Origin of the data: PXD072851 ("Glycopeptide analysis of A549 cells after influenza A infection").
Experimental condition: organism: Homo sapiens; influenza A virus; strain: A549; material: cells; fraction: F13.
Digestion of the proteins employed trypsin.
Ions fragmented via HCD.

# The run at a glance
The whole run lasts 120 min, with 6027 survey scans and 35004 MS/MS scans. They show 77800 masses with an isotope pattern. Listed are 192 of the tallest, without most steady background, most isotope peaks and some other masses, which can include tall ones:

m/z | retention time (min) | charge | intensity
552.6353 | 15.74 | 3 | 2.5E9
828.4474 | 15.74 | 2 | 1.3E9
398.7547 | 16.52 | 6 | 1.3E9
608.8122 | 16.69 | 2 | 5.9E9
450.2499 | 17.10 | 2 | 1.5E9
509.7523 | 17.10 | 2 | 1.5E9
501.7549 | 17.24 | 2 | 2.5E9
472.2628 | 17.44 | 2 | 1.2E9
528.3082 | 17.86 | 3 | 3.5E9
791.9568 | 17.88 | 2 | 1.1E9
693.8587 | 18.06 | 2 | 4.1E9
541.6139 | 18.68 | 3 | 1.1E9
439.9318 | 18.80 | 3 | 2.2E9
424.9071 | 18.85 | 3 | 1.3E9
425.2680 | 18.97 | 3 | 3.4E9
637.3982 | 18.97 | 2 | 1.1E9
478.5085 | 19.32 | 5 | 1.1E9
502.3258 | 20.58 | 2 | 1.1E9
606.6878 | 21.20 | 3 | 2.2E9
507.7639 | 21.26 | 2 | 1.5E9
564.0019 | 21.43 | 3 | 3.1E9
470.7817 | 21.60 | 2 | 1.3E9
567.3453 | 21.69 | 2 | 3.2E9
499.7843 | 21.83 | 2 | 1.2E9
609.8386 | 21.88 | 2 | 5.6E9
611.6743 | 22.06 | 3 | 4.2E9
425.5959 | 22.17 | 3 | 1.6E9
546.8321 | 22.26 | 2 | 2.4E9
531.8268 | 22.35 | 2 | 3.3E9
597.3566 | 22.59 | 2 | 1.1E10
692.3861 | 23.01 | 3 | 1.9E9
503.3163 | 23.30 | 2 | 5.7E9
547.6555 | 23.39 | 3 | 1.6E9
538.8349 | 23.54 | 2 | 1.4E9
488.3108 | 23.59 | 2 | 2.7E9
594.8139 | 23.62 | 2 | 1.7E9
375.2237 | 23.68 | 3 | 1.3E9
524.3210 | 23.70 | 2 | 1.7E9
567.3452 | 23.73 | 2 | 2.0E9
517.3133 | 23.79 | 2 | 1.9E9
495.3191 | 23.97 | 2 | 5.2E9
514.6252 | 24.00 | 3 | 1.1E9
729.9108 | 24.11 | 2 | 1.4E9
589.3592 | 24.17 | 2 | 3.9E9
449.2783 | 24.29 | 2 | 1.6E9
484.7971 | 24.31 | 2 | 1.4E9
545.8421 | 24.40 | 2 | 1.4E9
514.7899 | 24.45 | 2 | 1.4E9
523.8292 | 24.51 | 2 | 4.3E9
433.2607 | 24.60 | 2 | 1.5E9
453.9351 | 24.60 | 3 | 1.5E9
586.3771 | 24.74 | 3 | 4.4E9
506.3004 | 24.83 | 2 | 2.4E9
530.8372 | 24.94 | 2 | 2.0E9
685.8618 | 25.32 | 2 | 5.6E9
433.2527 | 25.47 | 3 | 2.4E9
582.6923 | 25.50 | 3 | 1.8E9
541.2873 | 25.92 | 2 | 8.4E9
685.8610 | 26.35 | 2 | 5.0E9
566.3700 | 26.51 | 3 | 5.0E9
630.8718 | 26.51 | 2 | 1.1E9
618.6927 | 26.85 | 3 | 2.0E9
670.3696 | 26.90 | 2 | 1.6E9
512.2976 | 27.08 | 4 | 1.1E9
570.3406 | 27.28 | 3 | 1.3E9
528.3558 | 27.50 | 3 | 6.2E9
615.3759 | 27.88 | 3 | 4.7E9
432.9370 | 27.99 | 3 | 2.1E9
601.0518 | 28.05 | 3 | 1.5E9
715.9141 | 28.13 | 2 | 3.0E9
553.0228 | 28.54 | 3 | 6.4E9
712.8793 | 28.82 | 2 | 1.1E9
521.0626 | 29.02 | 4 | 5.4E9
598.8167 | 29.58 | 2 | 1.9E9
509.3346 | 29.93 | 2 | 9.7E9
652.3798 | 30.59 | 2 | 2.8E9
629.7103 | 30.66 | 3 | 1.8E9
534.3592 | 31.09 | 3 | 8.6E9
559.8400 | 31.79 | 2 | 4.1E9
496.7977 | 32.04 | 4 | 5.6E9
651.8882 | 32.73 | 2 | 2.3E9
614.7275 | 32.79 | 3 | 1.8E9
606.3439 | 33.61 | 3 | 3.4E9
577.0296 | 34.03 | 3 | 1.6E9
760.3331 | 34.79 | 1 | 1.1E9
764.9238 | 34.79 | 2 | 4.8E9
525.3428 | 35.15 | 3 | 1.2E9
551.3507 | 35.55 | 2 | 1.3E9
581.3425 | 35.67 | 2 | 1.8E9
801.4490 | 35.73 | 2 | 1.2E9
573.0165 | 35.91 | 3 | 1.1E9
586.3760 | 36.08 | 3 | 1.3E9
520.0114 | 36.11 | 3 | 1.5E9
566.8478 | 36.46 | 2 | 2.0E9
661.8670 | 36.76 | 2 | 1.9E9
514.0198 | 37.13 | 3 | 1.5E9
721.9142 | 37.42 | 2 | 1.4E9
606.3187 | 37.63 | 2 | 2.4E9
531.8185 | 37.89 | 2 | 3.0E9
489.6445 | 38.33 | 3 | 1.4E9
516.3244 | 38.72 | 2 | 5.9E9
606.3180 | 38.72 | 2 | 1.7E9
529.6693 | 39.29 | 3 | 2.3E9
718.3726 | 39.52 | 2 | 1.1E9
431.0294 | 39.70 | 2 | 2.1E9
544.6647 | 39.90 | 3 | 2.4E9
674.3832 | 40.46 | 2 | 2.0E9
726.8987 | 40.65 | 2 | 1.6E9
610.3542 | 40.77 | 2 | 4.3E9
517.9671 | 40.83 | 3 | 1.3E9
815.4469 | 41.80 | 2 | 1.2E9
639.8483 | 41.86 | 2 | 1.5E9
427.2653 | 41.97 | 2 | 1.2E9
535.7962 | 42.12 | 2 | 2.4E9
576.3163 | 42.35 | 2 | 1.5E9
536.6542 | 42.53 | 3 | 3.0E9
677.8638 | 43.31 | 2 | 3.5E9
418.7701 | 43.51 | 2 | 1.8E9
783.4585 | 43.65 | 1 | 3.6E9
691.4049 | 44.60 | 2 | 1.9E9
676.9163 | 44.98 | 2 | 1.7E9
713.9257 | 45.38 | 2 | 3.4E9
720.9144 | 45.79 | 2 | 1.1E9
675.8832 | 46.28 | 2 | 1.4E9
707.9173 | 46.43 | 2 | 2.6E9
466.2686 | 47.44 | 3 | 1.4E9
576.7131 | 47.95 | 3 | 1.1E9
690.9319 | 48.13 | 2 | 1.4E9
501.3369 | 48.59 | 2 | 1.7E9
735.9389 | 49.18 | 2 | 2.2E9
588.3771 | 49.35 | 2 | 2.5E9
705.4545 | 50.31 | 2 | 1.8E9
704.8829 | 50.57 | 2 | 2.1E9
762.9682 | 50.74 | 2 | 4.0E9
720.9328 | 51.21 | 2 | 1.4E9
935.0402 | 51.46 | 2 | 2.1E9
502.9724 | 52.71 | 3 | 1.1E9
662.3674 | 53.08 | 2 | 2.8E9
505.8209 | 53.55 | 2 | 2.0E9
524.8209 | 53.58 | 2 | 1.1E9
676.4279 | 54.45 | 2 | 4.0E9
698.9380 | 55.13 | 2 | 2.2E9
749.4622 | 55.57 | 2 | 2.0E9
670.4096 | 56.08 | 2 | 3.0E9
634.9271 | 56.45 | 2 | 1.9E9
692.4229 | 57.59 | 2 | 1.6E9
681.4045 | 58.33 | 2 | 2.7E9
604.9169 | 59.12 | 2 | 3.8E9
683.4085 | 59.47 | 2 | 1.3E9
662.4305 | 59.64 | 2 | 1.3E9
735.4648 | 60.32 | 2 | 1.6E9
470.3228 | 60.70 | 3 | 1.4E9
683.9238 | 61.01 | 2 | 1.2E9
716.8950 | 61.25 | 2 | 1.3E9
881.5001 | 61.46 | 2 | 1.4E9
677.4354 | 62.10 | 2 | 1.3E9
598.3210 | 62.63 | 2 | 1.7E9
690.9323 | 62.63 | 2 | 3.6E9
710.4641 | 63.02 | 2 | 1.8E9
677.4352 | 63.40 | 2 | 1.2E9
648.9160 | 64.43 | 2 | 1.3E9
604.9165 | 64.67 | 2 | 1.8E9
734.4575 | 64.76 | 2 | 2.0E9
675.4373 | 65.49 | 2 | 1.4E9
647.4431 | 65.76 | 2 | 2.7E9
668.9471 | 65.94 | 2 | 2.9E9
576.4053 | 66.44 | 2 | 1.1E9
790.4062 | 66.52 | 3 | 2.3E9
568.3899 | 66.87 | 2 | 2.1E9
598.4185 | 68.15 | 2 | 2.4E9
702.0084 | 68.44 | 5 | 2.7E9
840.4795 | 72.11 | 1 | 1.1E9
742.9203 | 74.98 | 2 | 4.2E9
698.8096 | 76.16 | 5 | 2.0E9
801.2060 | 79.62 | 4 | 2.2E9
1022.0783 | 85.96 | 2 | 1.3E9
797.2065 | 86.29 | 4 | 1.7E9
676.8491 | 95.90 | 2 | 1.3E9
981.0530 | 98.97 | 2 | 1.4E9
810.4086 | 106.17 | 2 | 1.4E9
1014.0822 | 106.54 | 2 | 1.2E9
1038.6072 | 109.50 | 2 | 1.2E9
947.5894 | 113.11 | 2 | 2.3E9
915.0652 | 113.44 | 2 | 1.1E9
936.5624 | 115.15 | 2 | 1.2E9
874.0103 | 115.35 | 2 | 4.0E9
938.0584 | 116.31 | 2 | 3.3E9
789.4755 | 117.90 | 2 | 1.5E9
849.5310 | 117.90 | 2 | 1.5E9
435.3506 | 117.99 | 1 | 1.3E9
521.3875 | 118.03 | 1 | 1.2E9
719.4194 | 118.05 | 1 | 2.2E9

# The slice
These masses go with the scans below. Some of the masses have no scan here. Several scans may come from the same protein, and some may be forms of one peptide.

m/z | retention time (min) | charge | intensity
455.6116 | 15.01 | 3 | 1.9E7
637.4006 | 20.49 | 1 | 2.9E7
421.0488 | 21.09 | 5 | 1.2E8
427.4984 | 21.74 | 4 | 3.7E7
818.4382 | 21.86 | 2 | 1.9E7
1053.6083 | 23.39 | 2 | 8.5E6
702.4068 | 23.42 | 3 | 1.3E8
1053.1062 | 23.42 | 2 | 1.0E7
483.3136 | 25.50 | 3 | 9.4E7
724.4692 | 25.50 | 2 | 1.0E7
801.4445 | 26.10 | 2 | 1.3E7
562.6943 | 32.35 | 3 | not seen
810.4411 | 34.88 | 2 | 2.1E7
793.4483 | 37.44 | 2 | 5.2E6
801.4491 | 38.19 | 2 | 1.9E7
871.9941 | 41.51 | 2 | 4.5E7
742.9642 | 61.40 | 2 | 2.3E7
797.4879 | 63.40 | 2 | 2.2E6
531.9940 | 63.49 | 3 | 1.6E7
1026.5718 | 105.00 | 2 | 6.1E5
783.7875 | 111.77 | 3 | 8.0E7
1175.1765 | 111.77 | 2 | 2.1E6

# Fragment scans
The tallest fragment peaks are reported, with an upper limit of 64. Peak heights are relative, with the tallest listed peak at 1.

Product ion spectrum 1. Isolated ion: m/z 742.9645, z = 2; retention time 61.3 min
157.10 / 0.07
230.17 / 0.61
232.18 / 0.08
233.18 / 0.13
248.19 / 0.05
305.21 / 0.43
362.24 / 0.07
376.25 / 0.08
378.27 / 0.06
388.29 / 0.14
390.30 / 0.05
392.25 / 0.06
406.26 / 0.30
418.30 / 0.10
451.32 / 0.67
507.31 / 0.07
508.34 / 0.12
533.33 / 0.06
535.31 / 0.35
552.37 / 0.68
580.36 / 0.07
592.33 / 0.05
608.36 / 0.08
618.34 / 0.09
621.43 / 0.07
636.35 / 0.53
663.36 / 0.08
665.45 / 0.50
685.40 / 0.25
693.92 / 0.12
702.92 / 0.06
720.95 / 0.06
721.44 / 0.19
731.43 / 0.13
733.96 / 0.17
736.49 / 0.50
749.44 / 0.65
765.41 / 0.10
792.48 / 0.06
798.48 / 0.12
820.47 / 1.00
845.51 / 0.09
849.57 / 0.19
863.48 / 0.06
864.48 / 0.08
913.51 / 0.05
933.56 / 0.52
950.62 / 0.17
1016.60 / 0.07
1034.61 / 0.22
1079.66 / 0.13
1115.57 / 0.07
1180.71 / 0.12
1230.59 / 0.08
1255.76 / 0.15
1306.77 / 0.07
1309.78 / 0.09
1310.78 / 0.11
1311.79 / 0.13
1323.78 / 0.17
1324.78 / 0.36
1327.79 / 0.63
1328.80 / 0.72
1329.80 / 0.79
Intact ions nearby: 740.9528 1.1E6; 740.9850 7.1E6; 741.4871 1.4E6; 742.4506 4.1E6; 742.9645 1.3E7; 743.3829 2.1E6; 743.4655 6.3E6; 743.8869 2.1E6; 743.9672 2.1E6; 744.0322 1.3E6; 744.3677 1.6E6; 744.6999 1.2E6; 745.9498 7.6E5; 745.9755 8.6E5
ID: [+304.2071]-TETLALTK[+304.2071]
Assignment confidence: very strong
From: Telomere-associated protein RIF1 (RIF1, Q5UIP0)
Peak identities:
305.21	cleaved tag
378.27	a1
406.26	b1
451.32	y1
507.31	a2
535.31	b2
552.37	y2
608.36	a3
618.34	b3-H2O
636.35	b3
665.45	y3
721.44	a4
731.43	b4-H2O
733.96	precursor-H2O++
736.49	y4
749.44	b4
792.48	a5
820.47	b5
849.57	y5
933.56	b6
950.62	y6
1016.60	b7-H2O
1034.61	b7
1079.66	y7

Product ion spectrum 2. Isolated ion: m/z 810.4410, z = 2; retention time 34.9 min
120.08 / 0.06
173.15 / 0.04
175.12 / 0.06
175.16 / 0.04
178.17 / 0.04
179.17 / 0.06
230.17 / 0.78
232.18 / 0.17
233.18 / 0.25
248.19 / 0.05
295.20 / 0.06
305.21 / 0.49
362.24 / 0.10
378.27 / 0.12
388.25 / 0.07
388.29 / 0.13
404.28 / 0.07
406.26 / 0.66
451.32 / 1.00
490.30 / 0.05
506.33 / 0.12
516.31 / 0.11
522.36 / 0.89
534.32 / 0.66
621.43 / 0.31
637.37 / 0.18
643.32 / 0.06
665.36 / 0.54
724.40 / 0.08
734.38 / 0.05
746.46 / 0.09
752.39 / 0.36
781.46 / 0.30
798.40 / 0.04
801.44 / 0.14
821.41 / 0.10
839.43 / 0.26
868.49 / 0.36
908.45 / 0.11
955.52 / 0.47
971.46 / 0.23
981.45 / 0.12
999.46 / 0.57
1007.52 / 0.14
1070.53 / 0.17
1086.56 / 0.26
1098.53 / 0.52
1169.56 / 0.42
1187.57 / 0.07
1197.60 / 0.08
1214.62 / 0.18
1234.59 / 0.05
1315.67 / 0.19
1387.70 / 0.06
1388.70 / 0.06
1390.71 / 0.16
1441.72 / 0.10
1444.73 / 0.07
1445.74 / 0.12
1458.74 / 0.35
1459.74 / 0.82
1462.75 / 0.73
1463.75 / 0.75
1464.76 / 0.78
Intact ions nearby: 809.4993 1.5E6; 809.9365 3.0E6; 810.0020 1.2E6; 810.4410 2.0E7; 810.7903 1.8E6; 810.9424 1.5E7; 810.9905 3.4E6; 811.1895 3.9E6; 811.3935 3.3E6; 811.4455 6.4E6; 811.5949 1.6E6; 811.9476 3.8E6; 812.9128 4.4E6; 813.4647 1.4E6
ID: [+304.2071]-TQMSSC[+57.0215]VAK[+304.2071]
Assignment confidence: very strong
From: Cytoskeleton-associated protein 5 (CKAP5, Q14008)
Peak identities:
305.21	cleaved tag
378.27	a1
406.26	b1
451.32	y1
506.33	a2
516.31	b2-H2O
522.36	y2
534.32	b2
621.43	y3
637.37	a3
665.36	b3
724.40	a4
734.38	b4-H2O
752.39	b4
781.46	y4
801.44	precursor-H2O++
821.41	b5-H2O
839.43	b5
868.49	y5
955.52	y6
971.46	a6
981.45	b6-H2O
999.46	b6
1070.53	a7
1086.56	y7
1098.53	b7
1169.56	b8
1197.60	y8-NH3
1214.62	y8

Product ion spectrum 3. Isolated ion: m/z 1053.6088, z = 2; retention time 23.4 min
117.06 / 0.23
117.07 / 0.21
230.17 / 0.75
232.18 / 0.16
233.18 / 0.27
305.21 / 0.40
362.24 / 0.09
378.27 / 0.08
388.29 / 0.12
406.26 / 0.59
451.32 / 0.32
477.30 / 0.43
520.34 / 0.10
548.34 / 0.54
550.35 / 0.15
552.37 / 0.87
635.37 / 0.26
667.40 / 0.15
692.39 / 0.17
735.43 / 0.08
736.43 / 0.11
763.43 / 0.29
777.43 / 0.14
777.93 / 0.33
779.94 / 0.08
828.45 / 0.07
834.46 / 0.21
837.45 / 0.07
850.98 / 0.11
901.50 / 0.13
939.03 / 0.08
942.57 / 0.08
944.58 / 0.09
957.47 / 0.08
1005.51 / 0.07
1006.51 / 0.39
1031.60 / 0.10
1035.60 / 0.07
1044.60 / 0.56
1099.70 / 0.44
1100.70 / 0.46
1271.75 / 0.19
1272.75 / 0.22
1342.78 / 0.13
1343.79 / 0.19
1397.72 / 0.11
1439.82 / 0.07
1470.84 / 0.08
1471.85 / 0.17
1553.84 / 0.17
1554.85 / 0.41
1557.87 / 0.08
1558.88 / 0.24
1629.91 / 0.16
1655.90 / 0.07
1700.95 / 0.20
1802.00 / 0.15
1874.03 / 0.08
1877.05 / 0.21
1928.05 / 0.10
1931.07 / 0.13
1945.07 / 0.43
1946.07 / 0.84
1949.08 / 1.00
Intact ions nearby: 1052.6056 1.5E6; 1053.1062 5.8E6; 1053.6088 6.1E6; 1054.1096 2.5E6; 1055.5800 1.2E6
ID: [+304.2071]-TAASGAAGDK[+304.2071]DTK[+304.2071] picked at isotope +1
Assignment confidence: very strong
From: Cytoskeleton-associated protein 5 (CKAP5, Q14008)
Peak identities:
305.21	cleaved tag
378.27	a1
406.26	b1
451.32	y1
477.30	b2
520.34	a3
548.34	b3
552.37	y2
635.37	b4
667.40	y3
692.39	b5
735.43	a6
736.43	a6 iso1
763.43	b6
777.43	b11++
777.93	b11++ iso1
834.46	b7
1006.51	b9
1044.60	precursor-NH3++
1099.70	y4
1100.70	y4 iso1
1271.75	y6
1272.75	y6 iso1
1342.78	y7
1343.79	y7 iso1
1470.84	y9
1471.85	y9 iso1
1553.84	b11
1554.85	b11 iso1
1557.87	y10
1558.88	y10 iso1

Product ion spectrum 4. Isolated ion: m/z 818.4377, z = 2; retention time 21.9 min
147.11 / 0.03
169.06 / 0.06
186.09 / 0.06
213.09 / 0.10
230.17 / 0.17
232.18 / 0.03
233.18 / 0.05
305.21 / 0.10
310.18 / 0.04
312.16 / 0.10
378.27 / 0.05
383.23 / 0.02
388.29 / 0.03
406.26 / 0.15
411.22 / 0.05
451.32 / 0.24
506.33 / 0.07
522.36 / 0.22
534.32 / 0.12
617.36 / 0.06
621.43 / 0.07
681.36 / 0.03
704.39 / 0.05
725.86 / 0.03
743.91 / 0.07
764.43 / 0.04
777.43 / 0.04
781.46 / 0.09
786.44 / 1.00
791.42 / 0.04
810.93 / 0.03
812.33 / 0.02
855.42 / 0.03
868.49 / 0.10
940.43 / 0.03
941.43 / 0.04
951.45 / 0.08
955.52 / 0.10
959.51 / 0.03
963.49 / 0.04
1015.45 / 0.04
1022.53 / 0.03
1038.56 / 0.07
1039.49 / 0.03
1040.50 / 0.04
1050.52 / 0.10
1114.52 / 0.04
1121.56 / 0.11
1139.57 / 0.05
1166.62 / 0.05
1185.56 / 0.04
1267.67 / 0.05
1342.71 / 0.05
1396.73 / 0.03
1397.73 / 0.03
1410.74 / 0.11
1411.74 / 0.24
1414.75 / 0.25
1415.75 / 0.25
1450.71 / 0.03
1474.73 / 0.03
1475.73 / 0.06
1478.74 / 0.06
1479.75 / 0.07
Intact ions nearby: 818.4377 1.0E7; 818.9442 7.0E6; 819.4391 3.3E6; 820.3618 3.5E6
Relative to scan 2, this peptide measures about 15.99 Da heavier. The peaks in common include scan 2's b1, b2, y1, y2, y3, y4, y5 and y6. Shifted by that mass: that scan's b3 to 681.36, b5 to 855.42, b6 to 1015.45, b7 to 1114.52, b8 to 1185.56.
ID: [+304.2071]-TQM[+15.9949]SSC[+57.0215]VAK[+304.2071]
Assignment confidence: very strong
From: Cytoskeleton-associated protein 5 (CKAP5, Q14008)
Peak identities:
305.21	cleaved tag
378.27	a1
406.26	b1
451.32	y1
506.33	a2
522.36	y2
534.32	b2
617.36	b3-CH4SO
621.43	y3
681.36	b3
704.39	b4-CH4SO
764.43	y4-NH3
781.46	y4
786.44	precursor-CH4SO++
791.42	b5-CH4SO
855.42	b5
868.49	y5
951.45	b6-CH4SO
955.52	y6
1015.45	b6
1038.56	y7-CH4SO
1050.52	b7-CH4SO
1114.52	b7
1121.56	b8-CH4SO
1166.62	y8-CH4SO
1185.56	b8

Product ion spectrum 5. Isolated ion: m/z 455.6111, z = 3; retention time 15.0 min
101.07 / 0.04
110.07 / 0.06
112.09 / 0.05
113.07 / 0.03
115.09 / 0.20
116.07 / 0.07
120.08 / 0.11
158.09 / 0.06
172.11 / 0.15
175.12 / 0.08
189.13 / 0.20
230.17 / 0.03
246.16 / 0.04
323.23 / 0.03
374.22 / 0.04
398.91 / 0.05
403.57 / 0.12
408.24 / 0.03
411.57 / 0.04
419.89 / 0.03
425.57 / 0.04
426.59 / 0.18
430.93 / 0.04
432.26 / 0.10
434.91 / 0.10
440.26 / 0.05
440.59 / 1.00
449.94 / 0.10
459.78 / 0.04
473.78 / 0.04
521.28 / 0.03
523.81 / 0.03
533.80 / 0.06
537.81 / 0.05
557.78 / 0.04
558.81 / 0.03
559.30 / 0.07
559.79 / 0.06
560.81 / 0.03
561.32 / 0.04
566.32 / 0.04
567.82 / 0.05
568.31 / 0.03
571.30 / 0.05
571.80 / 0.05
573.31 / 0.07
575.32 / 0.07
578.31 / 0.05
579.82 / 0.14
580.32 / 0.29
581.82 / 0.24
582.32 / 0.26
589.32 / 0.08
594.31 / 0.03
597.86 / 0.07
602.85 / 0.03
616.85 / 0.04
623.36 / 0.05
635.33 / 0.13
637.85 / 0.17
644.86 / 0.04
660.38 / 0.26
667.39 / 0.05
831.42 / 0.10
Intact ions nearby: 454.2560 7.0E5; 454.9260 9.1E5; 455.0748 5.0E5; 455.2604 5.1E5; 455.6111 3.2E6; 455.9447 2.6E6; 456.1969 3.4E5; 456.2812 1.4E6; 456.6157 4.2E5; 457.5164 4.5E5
ID: no peptide assigned

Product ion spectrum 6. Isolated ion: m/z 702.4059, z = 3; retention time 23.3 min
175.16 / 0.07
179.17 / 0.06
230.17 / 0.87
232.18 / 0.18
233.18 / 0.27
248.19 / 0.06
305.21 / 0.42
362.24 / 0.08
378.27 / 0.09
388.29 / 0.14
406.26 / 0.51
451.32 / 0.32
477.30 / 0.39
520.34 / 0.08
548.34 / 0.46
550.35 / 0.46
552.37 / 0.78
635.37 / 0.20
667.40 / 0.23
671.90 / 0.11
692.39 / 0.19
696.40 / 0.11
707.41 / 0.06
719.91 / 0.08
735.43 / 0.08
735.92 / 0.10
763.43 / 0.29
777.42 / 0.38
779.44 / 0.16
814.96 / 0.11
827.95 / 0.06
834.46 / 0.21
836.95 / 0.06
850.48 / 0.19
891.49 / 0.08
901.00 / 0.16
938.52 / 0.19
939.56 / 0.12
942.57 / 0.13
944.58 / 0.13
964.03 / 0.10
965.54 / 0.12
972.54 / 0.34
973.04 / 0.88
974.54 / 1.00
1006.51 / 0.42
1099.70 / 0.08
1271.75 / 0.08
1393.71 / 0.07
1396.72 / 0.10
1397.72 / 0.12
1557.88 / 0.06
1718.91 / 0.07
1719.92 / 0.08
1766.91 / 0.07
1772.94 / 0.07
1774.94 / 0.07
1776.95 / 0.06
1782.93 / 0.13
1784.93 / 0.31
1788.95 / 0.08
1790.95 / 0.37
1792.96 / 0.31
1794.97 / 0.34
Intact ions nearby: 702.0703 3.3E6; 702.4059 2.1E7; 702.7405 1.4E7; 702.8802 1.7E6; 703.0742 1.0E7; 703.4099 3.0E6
ID: [+304.2071]-TAASGAAGDK[+304.2071]DTK[+304.2071]
Assignment confidence: very strong
From: Cytoskeleton-associated protein 5 (CKAP5, Q14008)
Peak identities:
305.21	cleaved tag
378.27	a1
406.26	b1
451.32	y1
477.30	b2
520.34	a3
548.34	b3
550.35	y4++
552.37	y2
635.37	b4
667.40	y3
671.90	y7++
692.39	b5
696.40	precursor-H2O+++
707.41	y8++
719.91	b10++
735.43	a6
735.92	y9++
763.43	b6
777.42	b11++
779.44	y10++
814.96	y11++
827.95	b12++
834.46	b7
850.48	y12++
891.49	b8
1006.51	b9
1099.70	y4
1271.75	y6
1557.88	y10

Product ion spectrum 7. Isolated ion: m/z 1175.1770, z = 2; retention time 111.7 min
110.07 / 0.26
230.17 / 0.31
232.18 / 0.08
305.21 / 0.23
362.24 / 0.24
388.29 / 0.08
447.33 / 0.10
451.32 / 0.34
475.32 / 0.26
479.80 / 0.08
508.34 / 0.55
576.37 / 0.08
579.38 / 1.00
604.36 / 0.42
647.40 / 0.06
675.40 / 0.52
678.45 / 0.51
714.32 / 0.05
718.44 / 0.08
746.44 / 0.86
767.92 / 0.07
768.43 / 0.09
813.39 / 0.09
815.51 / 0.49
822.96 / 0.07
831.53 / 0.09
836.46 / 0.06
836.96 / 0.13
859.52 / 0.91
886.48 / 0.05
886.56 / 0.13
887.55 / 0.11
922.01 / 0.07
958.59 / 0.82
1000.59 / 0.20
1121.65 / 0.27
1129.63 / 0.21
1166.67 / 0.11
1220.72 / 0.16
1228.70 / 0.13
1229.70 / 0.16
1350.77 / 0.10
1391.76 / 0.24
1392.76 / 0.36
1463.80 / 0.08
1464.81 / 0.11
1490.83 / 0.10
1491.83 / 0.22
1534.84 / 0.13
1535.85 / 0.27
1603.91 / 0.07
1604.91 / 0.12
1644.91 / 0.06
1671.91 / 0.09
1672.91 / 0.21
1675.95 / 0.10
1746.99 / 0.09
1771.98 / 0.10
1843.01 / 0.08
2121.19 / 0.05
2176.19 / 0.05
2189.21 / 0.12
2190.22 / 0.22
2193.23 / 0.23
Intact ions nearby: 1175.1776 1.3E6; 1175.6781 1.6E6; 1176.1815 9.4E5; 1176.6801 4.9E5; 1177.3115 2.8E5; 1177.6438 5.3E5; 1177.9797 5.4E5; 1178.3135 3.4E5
ID: [+304.2071]-GLEAALVYVENAHVAGK[+304.2071]
Assignment confidence: very strong
From: Cytoskeleton-associated protein 5 (CKAP5, Q14008)
Peak identities:
110.07	imm(H)
305.21	cleaved tag
362.24	b1
447.33	a2
451.32	y1
475.32	b2
508.34	y2
576.37	a3
579.38	y3
604.36	b3
647.40	a4
675.40	b4
678.45	y4
718.44	a5
746.44	b5
815.51	y5
831.53	a6
836.46	b13++
859.52	b6
958.59	b7
1000.59	y7
1121.65	b8
1129.63	y8
1166.67	precursor-NH3++
1220.72	b9
1228.70	y9
1229.70	y9 iso1
1391.76	y10
1392.76	y10 iso1
1463.80	b11
1464.81	b11 iso1
1490.83	y11
1534.84	b12
1603.91	y12
1604.91	y12 iso1
1671.91	b13

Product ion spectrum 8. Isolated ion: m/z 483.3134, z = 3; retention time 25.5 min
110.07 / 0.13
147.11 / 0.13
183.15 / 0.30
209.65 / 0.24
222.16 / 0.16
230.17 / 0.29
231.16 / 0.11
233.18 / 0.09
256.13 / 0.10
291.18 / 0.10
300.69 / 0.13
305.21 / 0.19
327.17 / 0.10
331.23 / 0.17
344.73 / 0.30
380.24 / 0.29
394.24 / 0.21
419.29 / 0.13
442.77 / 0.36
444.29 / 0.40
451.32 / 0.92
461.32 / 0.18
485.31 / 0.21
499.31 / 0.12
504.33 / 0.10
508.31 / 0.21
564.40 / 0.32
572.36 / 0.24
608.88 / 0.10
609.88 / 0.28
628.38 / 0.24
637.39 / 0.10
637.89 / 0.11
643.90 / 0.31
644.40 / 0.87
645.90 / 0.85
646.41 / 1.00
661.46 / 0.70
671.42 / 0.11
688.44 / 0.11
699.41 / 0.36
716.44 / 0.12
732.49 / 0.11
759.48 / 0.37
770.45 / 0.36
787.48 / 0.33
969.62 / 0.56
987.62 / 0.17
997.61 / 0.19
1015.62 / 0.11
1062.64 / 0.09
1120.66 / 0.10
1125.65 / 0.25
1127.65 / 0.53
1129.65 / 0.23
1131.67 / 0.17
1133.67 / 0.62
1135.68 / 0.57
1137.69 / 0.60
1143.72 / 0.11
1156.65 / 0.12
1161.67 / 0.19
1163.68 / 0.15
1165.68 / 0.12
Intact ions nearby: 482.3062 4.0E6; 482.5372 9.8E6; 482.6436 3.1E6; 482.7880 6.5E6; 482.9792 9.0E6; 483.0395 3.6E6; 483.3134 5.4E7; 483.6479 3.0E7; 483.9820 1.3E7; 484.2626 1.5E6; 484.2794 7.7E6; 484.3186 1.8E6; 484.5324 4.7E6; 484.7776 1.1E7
ID: [+304.2071]-RPSAAPIK[+304.2071]
Assignment confidence: very strong
From: Cytoskeleton-associated protein 5 (CKAP5, Q14008)
Peak identities:
231.16	b1++
256.13	int PSA
305.21	cleaved tag
327.17	int PSAA
331.23	y3++
394.24	b5++
442.77	b6++
451.32	y1
461.32	b1
499.31	b7++
564.40	y2
628.38	b3-NH3
661.46	y3
688.44	a4
699.41	b4-NH3
716.44	b4
732.49	y4
759.48	a5
770.45	b5-NH3
787.48	b5
969.62	a7
987.62	y7
997.61	b7

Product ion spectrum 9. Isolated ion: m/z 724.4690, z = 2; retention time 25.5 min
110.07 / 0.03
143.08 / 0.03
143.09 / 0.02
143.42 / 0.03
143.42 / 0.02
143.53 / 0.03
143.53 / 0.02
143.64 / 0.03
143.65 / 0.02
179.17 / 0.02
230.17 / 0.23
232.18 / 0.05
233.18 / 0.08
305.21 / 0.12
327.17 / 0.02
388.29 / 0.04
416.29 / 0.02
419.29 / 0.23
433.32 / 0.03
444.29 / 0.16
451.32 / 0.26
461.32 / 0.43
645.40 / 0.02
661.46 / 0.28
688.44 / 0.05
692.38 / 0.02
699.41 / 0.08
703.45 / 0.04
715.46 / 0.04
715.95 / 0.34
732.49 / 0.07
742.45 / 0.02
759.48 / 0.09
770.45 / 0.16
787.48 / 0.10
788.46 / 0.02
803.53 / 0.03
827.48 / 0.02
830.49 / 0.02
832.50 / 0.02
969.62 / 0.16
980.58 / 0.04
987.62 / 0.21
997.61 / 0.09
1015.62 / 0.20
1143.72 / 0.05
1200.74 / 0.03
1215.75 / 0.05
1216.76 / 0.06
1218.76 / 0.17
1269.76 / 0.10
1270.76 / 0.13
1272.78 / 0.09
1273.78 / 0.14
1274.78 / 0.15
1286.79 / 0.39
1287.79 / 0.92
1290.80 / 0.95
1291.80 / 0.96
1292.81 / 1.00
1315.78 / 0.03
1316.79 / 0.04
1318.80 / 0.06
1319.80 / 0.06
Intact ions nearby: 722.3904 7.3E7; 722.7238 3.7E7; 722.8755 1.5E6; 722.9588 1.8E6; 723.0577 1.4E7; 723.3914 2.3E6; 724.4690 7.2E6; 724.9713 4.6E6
Same neutral mass as scan 8, in a different charge state and at about the same time. Recurring here: that scan's b1, b5, b7, y1, y3, y4 and y7.
ID: [+304.2071]-RPSAAPIK[+304.2071]
Assignment confidence: very strong
From: Cytoskeleton-associated protein 5 (CKAP5, Q14008)
Peak identities:
305.21	cleaved tag
327.17	int PSAA
433.32	a1
451.32	y1
461.32	b1
645.40	b3
661.46	y3
699.41	b4-NH3
715.46	precursor-H2O++
715.95	precursor-NH3++
732.49	y4
759.48	a5
770.45	b5-NH3
787.48	b5
803.53	y5
969.62	a7
980.58	b7-NH3
987.62	y7
997.61	b7

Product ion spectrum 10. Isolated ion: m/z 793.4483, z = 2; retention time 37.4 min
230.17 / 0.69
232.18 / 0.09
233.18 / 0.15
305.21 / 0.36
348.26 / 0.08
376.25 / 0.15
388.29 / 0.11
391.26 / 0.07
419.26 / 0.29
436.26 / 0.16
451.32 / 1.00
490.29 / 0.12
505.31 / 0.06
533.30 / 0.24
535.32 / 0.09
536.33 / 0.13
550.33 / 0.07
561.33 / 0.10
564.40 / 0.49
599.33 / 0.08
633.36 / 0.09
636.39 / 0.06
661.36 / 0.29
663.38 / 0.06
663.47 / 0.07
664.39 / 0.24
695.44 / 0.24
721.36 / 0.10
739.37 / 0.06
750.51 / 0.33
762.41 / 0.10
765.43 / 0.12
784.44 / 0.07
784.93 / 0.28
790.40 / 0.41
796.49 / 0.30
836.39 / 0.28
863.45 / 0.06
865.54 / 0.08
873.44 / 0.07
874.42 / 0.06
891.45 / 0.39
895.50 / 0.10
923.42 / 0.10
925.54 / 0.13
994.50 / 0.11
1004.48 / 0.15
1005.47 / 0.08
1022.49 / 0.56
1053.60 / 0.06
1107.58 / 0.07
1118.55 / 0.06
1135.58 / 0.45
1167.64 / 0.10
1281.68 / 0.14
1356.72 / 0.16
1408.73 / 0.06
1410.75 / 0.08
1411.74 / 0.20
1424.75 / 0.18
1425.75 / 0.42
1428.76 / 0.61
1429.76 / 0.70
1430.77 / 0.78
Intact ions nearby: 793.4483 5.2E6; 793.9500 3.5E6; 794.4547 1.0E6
ID: [+304.2071]-NNQETMIK[+304.2071]
Assignment confidence: very strong
From: Telomere-associated protein RIF1 (RIF1, Q5UIP0)
Peak identities:
305.21	cleaved tag
391.26	a1
419.26	b1
451.32	y1
505.31	a2
533.30	b2
564.40	y2
633.36	a3
661.36	b3
695.44	y3
762.41	a4
784.44	precursor-H2O++
784.93	precursor-NH3++
790.40	b4
796.49	y4
863.45	a5
873.44	b5-H2O
874.42	b5-NH3
891.45	b5
925.54	y5
994.50	a6
1004.48	b6-H2O
1005.47	b6-NH3
1022.49	b6
1053.60	y6
1107.58	a7
1118.55	b7-NH3
1135.58	b7
1167.64	y7

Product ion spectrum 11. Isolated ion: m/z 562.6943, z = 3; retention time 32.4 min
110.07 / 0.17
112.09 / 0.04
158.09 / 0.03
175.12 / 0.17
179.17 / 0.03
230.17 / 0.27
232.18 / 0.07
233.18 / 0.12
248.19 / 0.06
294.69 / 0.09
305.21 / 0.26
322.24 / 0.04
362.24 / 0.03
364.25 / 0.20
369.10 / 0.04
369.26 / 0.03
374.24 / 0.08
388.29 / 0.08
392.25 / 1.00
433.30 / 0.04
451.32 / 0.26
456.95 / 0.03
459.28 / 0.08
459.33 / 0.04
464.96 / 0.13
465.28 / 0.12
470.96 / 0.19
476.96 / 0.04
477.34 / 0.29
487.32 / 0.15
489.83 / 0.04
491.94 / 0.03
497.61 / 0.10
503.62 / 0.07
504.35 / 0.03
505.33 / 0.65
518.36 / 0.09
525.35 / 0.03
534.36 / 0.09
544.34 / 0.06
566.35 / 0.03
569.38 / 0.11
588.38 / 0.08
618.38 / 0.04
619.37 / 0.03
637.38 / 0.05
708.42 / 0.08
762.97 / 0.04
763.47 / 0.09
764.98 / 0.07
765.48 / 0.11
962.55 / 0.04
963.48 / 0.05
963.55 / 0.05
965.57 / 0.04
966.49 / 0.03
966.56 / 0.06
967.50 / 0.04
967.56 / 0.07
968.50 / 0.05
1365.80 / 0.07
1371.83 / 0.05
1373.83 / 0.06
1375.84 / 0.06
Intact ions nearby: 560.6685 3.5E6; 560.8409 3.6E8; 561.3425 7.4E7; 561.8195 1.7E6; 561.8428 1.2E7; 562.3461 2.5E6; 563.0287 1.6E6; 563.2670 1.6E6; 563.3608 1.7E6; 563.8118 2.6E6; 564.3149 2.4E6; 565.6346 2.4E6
ID: [+304.2071]-K[+304.2071]AGLAADK[+304.2071]
Assignment confidence: strong
From: Cytoskeleton-associated protein 5 (CKAP5, Q14008)
Peak identities:
305.21	cleaved tag
369.26	b1++
451.32	y1
489.83	b4++
525.35	b5++
566.35	y2
618.38	b7++
637.38	y3
708.42	y4

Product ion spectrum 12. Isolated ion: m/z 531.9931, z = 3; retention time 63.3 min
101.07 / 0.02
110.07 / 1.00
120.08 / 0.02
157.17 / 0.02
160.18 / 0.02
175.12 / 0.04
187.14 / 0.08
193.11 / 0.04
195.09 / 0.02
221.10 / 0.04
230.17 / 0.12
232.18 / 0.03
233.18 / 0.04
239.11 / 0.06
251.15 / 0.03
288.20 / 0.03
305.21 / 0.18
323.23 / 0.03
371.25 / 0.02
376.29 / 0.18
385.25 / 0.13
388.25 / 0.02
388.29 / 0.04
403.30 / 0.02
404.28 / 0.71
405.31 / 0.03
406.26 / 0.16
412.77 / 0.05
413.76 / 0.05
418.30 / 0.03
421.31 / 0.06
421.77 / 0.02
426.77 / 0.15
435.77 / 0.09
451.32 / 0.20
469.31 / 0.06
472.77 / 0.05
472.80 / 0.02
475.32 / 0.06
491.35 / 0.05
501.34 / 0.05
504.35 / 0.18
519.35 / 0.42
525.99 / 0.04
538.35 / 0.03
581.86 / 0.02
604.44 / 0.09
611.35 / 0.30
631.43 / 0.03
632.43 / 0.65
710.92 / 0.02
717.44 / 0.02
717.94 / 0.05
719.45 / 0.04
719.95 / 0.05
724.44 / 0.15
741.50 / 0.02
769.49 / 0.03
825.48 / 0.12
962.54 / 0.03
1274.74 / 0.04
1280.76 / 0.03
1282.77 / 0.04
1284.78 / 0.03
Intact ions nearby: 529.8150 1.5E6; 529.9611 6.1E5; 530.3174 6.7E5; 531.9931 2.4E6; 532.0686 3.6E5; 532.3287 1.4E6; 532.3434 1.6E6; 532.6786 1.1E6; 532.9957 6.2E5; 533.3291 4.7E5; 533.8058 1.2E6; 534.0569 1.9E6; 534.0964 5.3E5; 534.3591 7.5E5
ID: [+304.2071]-TLLHTLC[+57.0215]K[+304.2071]
Assignment confidence: very strong
From: Cytoskeleton-associated protein 5 (CKAP5, Q14008)
Peak identities:
110.07	imm(H)
221.10	int HT-H2O
239.11	int HT
251.15	int LH
305.21	cleaved tag
385.25	b4++
406.26	b1
426.77	b5-H2O++
435.77	b5++
451.32	y1
472.77	y5-H2O++
491.35	a2
501.34	b2-H2O
519.35	b2
525.99	precursor-H2O+++
604.44	a3
611.35	y2
632.43	b3
724.44	y3
741.50	a4
769.49	b4
825.48	y4
962.54	y5

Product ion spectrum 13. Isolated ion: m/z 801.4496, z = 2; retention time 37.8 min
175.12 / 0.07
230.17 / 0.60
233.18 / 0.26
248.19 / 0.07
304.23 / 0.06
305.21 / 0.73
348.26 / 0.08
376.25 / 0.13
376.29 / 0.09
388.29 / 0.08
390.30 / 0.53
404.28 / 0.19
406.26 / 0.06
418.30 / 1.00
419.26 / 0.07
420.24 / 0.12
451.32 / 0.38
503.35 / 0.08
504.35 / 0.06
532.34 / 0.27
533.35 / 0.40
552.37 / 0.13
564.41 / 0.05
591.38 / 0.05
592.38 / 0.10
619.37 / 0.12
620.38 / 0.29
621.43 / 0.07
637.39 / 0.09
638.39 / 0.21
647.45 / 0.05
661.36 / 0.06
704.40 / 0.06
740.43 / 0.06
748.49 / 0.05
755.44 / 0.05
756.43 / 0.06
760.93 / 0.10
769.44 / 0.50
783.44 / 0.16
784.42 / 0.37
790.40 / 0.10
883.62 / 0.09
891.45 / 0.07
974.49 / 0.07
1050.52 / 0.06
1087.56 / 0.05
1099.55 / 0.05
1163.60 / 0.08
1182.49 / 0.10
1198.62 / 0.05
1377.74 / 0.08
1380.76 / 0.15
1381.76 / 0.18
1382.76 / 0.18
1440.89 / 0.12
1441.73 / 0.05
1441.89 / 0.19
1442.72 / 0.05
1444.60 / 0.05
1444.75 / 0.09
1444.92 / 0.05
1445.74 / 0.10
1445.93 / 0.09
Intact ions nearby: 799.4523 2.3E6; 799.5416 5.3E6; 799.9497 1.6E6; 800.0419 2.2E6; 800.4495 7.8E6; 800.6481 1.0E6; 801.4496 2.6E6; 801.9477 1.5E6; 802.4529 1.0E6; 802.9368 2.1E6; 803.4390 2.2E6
Compared with scan 10, this peptide measures about 16.00 Da heavier. Shared peaks include scan 10's b1, b3, b4, b5, y1 and y2.
ID: [+304.2071]-NNQETM[+15.9949]IK[+304.2071]
Assignment confidence: strong
From: Telomere-associated protein RIF1 (RIF1, Q5UIP0)
Peak identities:
305.21	cleaved tag
419.26	b1
451.32	y1
564.41	y2
647.45	y3-CH4SO
661.36	b3
748.49	y4-CH4SO
769.44	precursor-CH4SO++
790.40	b4
891.45	b5
974.49	b6-CH4SO

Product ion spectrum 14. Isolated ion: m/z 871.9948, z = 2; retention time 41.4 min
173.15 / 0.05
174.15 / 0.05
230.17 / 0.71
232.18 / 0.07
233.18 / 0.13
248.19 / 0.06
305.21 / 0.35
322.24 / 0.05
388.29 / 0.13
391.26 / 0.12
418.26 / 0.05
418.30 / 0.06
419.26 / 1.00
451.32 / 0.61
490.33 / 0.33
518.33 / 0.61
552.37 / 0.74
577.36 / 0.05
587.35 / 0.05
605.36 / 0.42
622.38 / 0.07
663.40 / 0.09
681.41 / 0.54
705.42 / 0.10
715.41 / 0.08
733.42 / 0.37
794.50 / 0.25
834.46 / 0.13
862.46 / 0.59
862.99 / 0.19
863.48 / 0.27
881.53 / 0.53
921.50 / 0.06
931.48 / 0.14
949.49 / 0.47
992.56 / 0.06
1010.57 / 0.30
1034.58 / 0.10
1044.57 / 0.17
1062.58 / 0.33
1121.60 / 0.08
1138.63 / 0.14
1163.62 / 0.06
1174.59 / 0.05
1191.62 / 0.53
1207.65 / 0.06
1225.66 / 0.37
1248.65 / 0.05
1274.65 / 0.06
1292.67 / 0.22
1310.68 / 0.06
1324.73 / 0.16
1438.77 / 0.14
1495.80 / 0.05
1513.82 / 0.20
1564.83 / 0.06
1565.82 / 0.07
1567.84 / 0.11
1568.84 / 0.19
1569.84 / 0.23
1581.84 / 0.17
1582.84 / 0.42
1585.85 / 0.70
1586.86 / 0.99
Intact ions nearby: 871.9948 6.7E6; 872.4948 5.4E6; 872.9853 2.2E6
ID: [+304.2071]-NVSQESLETK[+304.2071]
Assignment confidence: very strong
From: Telomere-associated protein RIF1 (RIF1, Q5UIP0)
Peak identities:
305.21	cleaved tag
391.26	a1
419.26	b1
451.32	y1
490.33	a2
518.33	b2
552.37	y2
577.36	a3
587.35	b3-H2O
605.36	b3
663.40	y3-H2O
681.41	y3
705.42	a4
715.41	b4-H2O
733.42	b4
794.50	y4
834.46	a5
862.46	b5
862.99	precursor-H2O++
863.48	precursor-NH3++
881.53	y5
931.48	b6-H2O
949.49	b6
992.56	y6-H2O
1010.57	y6
1034.58	a7
1044.57	b7-H2O
1062.58	b7
1121.60	y7-NH3
1138.63	y7
1163.62	a8
1174.59	b8-NH3
1191.62	b8
1207.65	y8-H2O
1225.66	y8
1274.65	b9-H2O
1292.67	b9
1324.73	y9

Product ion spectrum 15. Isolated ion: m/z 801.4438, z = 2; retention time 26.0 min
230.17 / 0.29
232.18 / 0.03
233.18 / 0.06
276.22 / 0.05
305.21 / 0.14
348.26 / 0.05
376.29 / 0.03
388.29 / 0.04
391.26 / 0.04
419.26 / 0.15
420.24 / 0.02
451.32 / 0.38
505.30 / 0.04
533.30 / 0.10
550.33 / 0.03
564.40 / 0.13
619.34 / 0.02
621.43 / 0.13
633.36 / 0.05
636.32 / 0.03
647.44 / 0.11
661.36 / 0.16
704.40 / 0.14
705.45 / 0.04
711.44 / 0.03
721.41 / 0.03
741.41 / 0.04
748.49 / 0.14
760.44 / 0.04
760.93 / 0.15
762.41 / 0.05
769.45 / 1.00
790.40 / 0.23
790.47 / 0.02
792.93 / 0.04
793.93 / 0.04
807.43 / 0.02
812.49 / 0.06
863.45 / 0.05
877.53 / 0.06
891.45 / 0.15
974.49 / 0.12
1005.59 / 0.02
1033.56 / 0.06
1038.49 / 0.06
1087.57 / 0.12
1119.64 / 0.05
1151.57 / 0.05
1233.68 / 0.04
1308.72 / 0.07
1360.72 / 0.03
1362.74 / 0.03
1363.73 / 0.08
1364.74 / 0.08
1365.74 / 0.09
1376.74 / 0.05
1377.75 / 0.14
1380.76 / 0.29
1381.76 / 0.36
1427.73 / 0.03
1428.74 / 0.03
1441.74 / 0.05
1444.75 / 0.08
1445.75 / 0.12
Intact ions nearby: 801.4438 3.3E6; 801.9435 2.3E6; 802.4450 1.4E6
The same precursor as scan 13, but 12 min earlier. Recurring here: scan 13's b1, b3, b4, b5, y1 and y2.
ID: [+304.2071]-NNQETM[+15.9949]IK[+304.2071]
Assignment confidence: very strong
From: Telomere-associated protein RIF1 (RIF1, Q5UIP0)
Peak identities:
305.21	cleaved tag
391.26	a1
419.26	b1
451.32	y1
505.30	a2
533.30	b2
564.40	y2
633.36	a3
647.44	y3-CH4SO
661.36	b3
711.44	y3
748.49	y4-CH4SO
762.41	a4
769.45	precursor-CH4SO++
790.40	b4
792.93	precursor-NH3++
812.49	y4
863.45	a5
877.53	y5-CH4SO
891.45	b5
974.49	b6-CH4SO
1005.59	y6-CH4SO
1038.49	b6
1087.57	b7-CH4SO
1119.64	y7-CH4SO
1151.57	b7

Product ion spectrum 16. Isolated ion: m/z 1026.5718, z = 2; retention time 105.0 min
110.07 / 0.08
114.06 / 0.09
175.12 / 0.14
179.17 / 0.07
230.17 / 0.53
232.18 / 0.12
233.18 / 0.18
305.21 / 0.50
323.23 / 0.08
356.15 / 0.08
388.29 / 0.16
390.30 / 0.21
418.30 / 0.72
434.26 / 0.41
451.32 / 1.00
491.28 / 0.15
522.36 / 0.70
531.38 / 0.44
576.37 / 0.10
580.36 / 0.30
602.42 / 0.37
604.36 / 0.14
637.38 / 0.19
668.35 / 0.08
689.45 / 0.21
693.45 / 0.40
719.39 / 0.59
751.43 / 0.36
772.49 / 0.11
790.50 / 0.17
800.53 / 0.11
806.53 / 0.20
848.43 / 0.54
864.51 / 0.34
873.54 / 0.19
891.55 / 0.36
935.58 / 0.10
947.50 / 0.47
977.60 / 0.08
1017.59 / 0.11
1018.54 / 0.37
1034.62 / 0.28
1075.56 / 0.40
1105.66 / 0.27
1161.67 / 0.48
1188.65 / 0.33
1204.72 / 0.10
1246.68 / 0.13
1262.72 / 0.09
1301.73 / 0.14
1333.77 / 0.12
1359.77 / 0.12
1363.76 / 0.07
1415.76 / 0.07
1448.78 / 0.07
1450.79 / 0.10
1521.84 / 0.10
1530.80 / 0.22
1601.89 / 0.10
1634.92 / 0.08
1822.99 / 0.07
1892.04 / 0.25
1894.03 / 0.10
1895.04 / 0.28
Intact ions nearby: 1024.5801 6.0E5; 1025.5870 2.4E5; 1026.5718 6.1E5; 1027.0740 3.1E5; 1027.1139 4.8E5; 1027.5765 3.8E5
ID: [+304.2071]-EGLDEVAGIINDAK[+304.2071]
Assignment confidence: strong
From: Cytoskeleton-associated protein 5 (CKAP5, Q14008)
Peak identities:
305.21	cleaved tag
434.26	b1
451.32	y1
491.28	b2
522.36	y2
576.37	a3
604.36	b3
637.38	y3
719.39	b4
751.43	y4
848.43	b5
864.51	y5
947.50	b6
977.60	y6
1017.59	y7-NH3
1018.54	b7
1034.62	y7
1075.56	b8
1105.66	y8
1188.65	b9
1204.72	y9
1301.73	b10
1333.77	y10
1415.76	b11
1448.78	y11
1530.80	b12

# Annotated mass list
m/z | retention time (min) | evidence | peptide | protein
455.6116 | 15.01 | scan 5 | unknown | -
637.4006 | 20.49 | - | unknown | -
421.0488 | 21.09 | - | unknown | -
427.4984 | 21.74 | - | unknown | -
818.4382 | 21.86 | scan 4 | [+304.2071]-TQM[+15.9949]SSC[+57.0215]VAK[+304.2071] | CKAP5
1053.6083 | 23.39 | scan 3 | [+304.2071]-TAASGAAGDK[+304.2071]DTK[+304.2071] picked at isotope +1 | CKAP5
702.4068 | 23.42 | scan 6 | [+304.2071]-TAASGAAGDK[+304.2071]DTK[+304.2071] | CKAP5
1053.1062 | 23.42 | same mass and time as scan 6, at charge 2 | [+304.2071]-TAASGAAGDK[+304.2071]DTK[+304.2071] | CKAP5
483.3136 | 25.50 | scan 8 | [+304.2071]-RPSAAPIK[+304.2071] | CKAP5
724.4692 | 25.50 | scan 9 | [+304.2071]-RPSAAPIK[+304.2071] | CKAP5
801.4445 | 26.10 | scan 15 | [+304.2071]-NNQETM[+15.9949]IK[+304.2071] | RIF1
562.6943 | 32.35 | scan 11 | [+304.2071]-K[+304.2071]AGLAADK[+304.2071] | CKAP5
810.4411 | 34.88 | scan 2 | [+304.2071]-TQMSSC[+57.0215]VAK[+304.2071] | CKAP5
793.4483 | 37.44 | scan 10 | [+304.2071]-NNQETMIK[+304.2071] | RIF1
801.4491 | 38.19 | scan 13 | [+304.2071]-NNQETM[+15.9949]IK[+304.2071] | RIF1
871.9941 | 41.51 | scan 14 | [+304.2071]-NVSQESLETK[+304.2071] | RIF1
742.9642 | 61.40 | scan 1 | [+304.2071]-TETLALTK[+304.2071] | RIF1
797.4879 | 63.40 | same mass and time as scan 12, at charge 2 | [+304.2071]-TLLHTLC[+57.0215]K[+304.2071] | CKAP5
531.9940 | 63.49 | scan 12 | [+304.2071]-TLLHTLC[+57.0215]K[+304.2071] | CKAP5
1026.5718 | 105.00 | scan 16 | [+304.2071]-EGLDEVAGIINDAK[+304.2071] | CKAP5
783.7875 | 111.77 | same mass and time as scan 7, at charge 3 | [+304.2071]-GLEAALVYVENAHVAGK[+304.2071] | CKAP5
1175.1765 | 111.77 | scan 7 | [+304.2071]-GLEAALVYVENAHVAGK[+304.2071] | CKAP5

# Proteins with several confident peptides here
- Scans 1, 10, 13, 14 and 15: 3 peptides of Telomere-associated protein RIF1 (RIF1, Q5UIP0). These scans cover residues 331-338, 1251-1258 and 1871-1880 of its 2472 residues.
- Scans 2, 3, 4, 6, 7, 8, 9, 11, 12 and 16: 7 peptides of Cytoskeleton-associated protein 5 (CKAP5, Q14008). These scans cover residues 68-84, 504-511, 521-533, 879-892, 1198-1206, 1426-1433 and 1762-1769 of its 2032 residues.